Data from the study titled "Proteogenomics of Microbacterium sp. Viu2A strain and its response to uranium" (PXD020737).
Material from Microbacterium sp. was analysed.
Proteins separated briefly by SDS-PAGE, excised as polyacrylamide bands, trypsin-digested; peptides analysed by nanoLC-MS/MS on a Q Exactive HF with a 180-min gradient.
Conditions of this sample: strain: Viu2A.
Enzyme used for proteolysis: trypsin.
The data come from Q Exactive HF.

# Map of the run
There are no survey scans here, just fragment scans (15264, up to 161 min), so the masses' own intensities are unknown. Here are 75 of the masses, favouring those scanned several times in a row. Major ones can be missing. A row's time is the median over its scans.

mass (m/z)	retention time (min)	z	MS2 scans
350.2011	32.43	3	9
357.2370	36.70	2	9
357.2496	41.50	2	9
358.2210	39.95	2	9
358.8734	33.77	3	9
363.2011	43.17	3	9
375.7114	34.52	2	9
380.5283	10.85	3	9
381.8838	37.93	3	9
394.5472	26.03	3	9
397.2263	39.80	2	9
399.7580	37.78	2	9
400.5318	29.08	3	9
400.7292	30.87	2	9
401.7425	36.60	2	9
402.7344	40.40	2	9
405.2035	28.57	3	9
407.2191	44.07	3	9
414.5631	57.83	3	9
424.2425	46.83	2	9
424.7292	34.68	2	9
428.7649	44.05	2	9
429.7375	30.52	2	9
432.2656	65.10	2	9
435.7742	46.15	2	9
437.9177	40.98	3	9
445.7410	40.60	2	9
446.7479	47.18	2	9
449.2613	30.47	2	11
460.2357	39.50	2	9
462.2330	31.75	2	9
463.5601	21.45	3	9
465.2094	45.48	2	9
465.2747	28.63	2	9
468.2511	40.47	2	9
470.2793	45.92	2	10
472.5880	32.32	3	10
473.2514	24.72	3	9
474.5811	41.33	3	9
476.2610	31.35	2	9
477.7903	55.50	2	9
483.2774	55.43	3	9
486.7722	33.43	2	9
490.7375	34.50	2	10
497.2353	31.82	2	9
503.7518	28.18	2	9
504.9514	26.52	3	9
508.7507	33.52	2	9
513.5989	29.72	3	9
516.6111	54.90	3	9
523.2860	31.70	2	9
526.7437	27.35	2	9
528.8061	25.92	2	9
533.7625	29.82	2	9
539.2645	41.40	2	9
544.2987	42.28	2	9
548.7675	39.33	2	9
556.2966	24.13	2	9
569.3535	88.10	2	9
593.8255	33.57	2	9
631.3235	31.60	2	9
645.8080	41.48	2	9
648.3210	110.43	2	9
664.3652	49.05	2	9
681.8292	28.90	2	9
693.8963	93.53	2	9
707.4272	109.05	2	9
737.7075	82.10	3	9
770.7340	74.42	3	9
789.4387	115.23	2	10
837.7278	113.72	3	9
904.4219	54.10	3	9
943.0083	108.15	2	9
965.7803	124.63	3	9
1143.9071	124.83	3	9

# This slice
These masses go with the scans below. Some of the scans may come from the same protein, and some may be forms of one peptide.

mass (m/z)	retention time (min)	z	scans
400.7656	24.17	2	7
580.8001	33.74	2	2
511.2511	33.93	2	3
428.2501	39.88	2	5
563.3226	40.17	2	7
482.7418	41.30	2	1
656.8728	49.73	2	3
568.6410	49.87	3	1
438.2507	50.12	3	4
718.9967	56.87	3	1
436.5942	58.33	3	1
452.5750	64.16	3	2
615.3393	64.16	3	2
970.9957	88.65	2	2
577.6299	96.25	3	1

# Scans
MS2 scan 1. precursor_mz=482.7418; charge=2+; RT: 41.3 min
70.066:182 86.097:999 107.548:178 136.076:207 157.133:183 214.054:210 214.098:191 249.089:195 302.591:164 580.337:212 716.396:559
Peptide candidates:
#1 M[+15.9949]TVELAER (0.60)
Peaks accounted for:
mz,ion
716.40,y6
249.09,b2
86.10,immonium L/I

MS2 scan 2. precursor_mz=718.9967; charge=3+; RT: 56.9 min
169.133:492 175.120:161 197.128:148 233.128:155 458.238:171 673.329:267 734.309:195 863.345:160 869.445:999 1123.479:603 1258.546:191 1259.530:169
Peptide candidates:
#1 FAERDDEPYYPVNTPADR (0.90)
Peaks accounted for:
mz,ion
175.12,y1
458.24,y4
673.33,y6
869.45,y8
734.31,b6
863.35,b7
1123.48,b9
169.13,int(PV-28)
197.13,int(PV)

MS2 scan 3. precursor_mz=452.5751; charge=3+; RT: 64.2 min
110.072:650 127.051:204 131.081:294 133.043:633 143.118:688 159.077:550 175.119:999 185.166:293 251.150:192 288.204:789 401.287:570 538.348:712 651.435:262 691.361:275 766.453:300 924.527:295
Peptide candidates:
#1 TGIC[+57.0215]GTDLHILR (0.99)
Peaks accounted for:
mz,ion
175.12,y1
288.20,y2
401.29,y3
538.35,y4
651.44,y5
766.45,y6
924.53,y8
159.08,b2
131.08,a2
251.15,int(LH)
110.07,immonium H
133.04,immonium C(cam)

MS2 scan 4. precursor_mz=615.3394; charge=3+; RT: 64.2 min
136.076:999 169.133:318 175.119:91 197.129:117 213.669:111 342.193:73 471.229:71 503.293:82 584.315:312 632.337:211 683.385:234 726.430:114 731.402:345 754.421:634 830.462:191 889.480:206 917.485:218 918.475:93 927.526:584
Peptide candidates:
#1 RAGGEIVAYPVVETVQR (0.99)
Peaks accounted for:
mz,ion
175.12,y1
503.29,y4
632.34,y5
731.40,y6
927.53,y8
342.19,b4
471.23,b5
584.32,b6
683.39,b7
754.42,b8
917.49,b9
726.43,a8
169.13,int(PV-28)
197.13,int(PV)
136.08,immonium Y

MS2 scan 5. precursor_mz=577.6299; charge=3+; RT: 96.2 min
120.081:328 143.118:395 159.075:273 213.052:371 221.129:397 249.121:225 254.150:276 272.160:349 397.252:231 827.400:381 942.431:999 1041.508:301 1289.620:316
Peptide candidates:
#1 TGIAVTFVDWEDLHK (0.99)
Peaks accounted for:
mz,ion
397.25,y3
827.40,y6
942.43,y7
1041.51,y8
1289.62,y10
159.08,b2
272.16,b3
254.15,b3-18
221.13,int(TF-28)
249.12,int(TF)
120.08,immonium F

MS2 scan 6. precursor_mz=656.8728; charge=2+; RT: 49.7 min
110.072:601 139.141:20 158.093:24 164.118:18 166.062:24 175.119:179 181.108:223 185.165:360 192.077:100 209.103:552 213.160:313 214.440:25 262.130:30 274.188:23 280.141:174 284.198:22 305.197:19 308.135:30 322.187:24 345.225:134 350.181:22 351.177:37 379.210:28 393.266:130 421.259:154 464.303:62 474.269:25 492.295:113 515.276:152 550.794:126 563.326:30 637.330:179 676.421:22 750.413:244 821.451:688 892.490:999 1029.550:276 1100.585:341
Peptide candidates:
#1 VIAHAALYEAVR (0.99)
Peaks accounted for:
mz,ion
175.12,y1
274.19,y2
345.23,y3
474.27,y4
637.33,y5
750.41,y6
821.45,y7
892.49,y8
1029.55,y9
515.28,y9^2
1100.59,y10
550.79,y10^2
213.16,b2
284.20,b3
421.26,b4
492.30,b5
563.33,b6
676.42,b7
158.09,y1-17
185.17,a2
181.11,int(AH-28)
209.10,int(AH)
280.14,int(AHA)
322.19,int(IAH)
351.18,int(AHAA)
110.07,immonium H

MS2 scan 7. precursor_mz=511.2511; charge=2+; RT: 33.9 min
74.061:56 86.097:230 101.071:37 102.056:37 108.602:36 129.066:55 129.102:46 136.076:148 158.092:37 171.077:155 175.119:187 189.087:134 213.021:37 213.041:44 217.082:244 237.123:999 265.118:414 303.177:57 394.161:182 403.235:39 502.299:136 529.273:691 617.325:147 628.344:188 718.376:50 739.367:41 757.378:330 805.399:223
Peptide candidates:
#1 TYEVPEAGR (0.99)
Peaks accounted for:
mz,ion
175.12,y1
303.18,y3
529.27,y5
628.34,y6
757.38,y7
265.12,b2
394.16,b3
158.09,y1-17
739.37,y7-18
74.06,a1
237.12,a2
101.07,int(AG-28)
129.07,int(AG)
102.06,immonium E
136.08,immonium Y

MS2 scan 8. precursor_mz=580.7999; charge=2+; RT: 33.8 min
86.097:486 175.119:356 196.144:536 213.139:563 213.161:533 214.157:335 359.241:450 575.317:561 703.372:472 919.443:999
Peptide candidates:
#1 QLTDQSEALR (0.99)
Peaks accounted for:
mz,ion
175.12,y1
359.24,y3
575.32,y5
703.37,y6
919.44,y8
214.16,a2
86.10,immonium L/I

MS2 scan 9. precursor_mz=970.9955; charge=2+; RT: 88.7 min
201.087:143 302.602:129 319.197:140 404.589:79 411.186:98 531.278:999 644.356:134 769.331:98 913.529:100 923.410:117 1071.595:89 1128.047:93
Peptide candidates:
#1 [-17.0265]-QVEAEQTTASGLVIPDTAK (0.90)
Peaks accounted for:
mz,ion
319.20,y3
531.28,y5
644.36,y6
913.53,y9
1071.60,y11
411.19,b4
769.33,b7
923.41,b9-18
201.09,int(EA)

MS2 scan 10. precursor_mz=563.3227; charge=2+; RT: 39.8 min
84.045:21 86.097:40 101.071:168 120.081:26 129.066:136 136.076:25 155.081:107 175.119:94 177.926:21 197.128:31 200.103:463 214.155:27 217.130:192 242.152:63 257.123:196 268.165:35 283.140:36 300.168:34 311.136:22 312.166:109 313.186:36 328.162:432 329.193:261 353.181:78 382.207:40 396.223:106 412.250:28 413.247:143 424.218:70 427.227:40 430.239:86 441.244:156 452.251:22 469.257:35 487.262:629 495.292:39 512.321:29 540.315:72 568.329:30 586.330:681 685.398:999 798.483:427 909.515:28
Peptide candidates:
#1 AGAQIVVGTPGR (0.99)
Peaks accounted for:
mz,ion
175.12,y1
329.19,y3
430.24,y4
487.26,y5
586.33,y6
685.40,y7
798.48,y8
129.07,b2
200.10,b3
328.16,b4
441.24,b5
540.32,b6
312.17,y3-17
469.26,y5-18
909.52,y9-17
311.14,b4-17
424.22,b5-17
101.07,a2
300.17,a4
512.32,a6
155.08,int(PG)
214.16,int(QI-28)
242.15,int(QI)
257.12,int(GAQ)
313.19,int(AQI)
84.05,immonium Q-17
86.10,immonium L/I

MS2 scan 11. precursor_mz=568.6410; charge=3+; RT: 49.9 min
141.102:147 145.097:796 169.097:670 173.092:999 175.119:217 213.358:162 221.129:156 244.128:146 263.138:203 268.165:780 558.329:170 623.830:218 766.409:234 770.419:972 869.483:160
Peptide candidates:
#1 TAATLYVVPADREAAR (0.90)
Peaks accounted for:
mz,ion
175.12,y1
623.83,y11^2
766.41,y14^2
173.09,b2
244.13,b3
145.10,a2
141.10,int(PA-28)
169.10,int(PA)
263.14,int(YV)
268.17,int(VPA)

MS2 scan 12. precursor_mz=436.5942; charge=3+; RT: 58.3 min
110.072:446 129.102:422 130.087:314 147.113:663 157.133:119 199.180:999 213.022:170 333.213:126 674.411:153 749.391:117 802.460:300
Peptide candidates:
#1 LLAAHQDLLSVK (0.90)
Peaks accounted for:
mz,ion
147.11,y1
333.21,y3
674.41,y6
802.46,y7
749.39,b7
129.10,y1-18
130.09,y1-17
199.18,a2
110.07,immonium H

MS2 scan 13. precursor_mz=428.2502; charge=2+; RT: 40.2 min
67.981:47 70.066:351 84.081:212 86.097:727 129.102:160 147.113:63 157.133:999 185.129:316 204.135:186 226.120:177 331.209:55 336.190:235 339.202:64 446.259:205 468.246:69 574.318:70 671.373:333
Peptide candidates:
#1 ALPQLEGK (0.99)
Peaks accounted for:
mz,ion
147.11,y1
204.14,y2
446.26,y4
574.32,y5
671.37,y6
336.19,y6^2
185.13,b2
129.10,y1-18
157.13,a2
226.12,int(PQ)
339.20,int(LPQ)
468.25,int(PQLE)
70.07,immonium P
84.08,immonium K-17
86.10,immonium L/I

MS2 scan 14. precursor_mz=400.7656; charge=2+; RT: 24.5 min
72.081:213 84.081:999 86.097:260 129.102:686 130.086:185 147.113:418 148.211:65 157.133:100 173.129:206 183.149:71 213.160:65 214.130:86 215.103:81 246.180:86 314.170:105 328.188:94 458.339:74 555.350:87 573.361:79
Peptide candidates:
#1 KVDVLVK (0.99)
Peaks accounted for:
mz,ion
147.11,y1
246.18,y2
458.34,y4
573.36,y5
555.35,b5
129.10,y1-18
130.09,y1-17
314.17,int(VDV)
328.19,int(DVL)
72.08,immonium V
84.08,immonium K-17
86.10,immonium L/I

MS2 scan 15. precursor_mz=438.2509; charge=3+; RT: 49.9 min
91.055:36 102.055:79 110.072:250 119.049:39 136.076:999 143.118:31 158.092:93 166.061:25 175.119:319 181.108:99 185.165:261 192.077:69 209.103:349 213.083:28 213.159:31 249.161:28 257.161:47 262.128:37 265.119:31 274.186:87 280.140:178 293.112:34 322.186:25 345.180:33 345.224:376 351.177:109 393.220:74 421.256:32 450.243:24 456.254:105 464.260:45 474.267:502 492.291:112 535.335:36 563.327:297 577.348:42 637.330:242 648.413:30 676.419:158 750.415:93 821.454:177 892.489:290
The same neutral mass as scan 6, at another charge and at about the same time. Shared peaks include that scan's y1, y2, y3, y4, y5, y6, y7 and y8.
Peptide candidates:
#1 VIAHAALYEAVR (0.99)
Peaks accounted for:
mz,ion
175.12,y1
274.19,y2
345.22,y3
474.27,y4
637.33,y5
750.42,y6
821.45,y7
892.49,y8
213.16,b2
421.26,b4
492.29,b5
563.33,b6
676.42,b7
158.09,y1-17
257.16,y2-17
456.25,y4-18
185.17,a2
535.34,a6
181.11,int(AH-28)
209.10,int(AH)
265.12,int(YE-28)
280.14,int(AHA)
293.11,int(YE)
322.19,int(IAH)
351.18,int(AHAA)
102.06,immonium E
110.07,immonium H
136.08,immonium Y

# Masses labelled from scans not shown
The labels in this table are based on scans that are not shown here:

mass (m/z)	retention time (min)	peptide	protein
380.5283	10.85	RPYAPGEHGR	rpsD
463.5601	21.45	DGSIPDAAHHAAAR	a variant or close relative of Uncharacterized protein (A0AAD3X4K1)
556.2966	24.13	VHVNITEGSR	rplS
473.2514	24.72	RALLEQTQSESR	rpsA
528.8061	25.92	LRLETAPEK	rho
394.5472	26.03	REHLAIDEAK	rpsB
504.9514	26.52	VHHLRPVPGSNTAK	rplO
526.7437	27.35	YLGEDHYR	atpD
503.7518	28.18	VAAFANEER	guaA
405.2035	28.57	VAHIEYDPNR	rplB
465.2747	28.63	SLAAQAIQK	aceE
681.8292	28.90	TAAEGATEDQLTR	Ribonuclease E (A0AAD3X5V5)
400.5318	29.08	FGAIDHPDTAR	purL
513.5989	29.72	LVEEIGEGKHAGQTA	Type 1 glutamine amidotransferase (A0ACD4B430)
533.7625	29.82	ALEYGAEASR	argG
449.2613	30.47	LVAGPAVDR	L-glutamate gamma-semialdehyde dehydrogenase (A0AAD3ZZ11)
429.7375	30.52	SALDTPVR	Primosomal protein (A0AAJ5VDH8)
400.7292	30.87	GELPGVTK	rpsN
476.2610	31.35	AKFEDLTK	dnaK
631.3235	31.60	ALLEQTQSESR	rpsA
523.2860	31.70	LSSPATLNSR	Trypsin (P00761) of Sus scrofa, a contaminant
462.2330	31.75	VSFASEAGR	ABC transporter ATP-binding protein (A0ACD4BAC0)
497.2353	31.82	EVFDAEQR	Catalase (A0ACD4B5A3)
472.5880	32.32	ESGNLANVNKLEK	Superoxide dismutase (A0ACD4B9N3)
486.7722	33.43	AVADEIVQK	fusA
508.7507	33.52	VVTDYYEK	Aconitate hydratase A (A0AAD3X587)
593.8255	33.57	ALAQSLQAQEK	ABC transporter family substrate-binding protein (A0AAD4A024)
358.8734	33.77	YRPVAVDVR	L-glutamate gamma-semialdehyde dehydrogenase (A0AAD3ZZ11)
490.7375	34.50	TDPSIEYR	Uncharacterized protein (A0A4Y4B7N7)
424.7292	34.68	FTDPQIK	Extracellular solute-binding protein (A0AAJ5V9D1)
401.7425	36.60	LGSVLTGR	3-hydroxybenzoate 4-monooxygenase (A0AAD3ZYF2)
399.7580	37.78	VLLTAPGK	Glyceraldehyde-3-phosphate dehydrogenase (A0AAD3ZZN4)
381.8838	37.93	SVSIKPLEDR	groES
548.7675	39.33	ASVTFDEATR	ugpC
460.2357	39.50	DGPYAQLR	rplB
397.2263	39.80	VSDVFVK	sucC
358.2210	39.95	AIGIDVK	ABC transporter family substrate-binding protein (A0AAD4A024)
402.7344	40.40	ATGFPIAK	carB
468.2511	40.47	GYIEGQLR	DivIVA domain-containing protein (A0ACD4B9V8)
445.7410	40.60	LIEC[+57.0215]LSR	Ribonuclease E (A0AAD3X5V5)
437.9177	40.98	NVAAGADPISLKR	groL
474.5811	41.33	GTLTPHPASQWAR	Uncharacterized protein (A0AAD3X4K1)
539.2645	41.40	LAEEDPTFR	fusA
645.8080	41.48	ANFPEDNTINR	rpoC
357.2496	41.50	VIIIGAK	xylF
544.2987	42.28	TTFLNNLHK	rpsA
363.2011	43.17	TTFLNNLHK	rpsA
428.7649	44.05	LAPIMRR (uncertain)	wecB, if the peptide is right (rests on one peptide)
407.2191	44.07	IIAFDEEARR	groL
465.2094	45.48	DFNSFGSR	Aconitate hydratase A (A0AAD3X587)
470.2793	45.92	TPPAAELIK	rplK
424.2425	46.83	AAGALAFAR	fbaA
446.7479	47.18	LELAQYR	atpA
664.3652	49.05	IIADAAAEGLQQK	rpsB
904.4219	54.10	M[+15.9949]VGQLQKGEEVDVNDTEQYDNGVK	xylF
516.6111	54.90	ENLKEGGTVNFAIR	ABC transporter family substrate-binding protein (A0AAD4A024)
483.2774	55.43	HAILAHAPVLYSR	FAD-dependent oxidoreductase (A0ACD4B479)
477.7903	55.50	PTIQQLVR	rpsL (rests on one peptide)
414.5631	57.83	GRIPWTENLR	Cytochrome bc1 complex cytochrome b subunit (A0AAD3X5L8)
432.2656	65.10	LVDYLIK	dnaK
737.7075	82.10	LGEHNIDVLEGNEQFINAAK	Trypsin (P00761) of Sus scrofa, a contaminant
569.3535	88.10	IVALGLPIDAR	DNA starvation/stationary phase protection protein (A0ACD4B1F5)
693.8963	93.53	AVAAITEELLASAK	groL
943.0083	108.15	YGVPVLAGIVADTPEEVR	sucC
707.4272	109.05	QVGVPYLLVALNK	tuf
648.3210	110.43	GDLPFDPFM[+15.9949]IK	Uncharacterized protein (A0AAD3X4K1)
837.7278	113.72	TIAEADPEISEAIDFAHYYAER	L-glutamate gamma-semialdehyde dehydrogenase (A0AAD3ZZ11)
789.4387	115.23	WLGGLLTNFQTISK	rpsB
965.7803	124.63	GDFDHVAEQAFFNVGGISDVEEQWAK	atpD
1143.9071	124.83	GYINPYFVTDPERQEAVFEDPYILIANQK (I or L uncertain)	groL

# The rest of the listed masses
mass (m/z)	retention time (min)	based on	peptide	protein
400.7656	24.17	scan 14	KVDVLVK	rpsK
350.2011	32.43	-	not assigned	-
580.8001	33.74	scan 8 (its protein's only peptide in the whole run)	QLTDQSEALR	zapE (rests on one peptide)
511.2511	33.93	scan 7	TYEVPEAGR	gyrA
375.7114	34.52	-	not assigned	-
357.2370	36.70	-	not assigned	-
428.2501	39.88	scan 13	ALPQLEGK	Glyceraldehyde-3-phosphate dehydrogenase (A0AAD3ZZN4)
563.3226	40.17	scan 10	AGAQIVVGTPGR	RNA helicase (A0AAD3X5I7)
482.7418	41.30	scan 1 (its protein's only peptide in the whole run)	M[+15.9949]TVELAER (uncertain)	Iron-sulfur cluster carrier protein (A0A147FA07), if the peptide is right (rests on one peptide)
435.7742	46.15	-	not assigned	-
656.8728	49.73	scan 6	VIAHAALYEAVR	Amidohydrolase (A0A2T7VZK8)
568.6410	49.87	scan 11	TAATLYVVPADREAAR	pepN
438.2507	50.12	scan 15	VIAHAALYEAVR	Amidohydrolase (A0A2T7VZK8)
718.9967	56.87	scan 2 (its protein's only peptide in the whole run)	FAERDDEPYYPVNTPADR	glf (rests on one peptide)
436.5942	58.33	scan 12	LLAAHQDLLSVK	Glycosyl transferase (A0AAD4A058)
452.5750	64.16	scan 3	TGIC[+57.0215]GTDLHILR	L-threonine 3-dehydrogenase (A0AAD3X5K5)
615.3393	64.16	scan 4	RAGGEIVAYPVVETVQR	purK
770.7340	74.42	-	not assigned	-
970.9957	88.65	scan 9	[-17.0265]-QVEAEQTTASGLVIPDTAK	groES
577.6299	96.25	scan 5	TGIAVTFVDWEDLHK	RNA helicase (A0AAD3X5I7)

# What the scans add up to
- Scans 5 and 10: 2 peptides of RNA helicase (F6W70_05590, A0AAD3X5I7, Microbacterium maritypicum). These scans cover residues 120-131 and 340-354 of its 506 residues.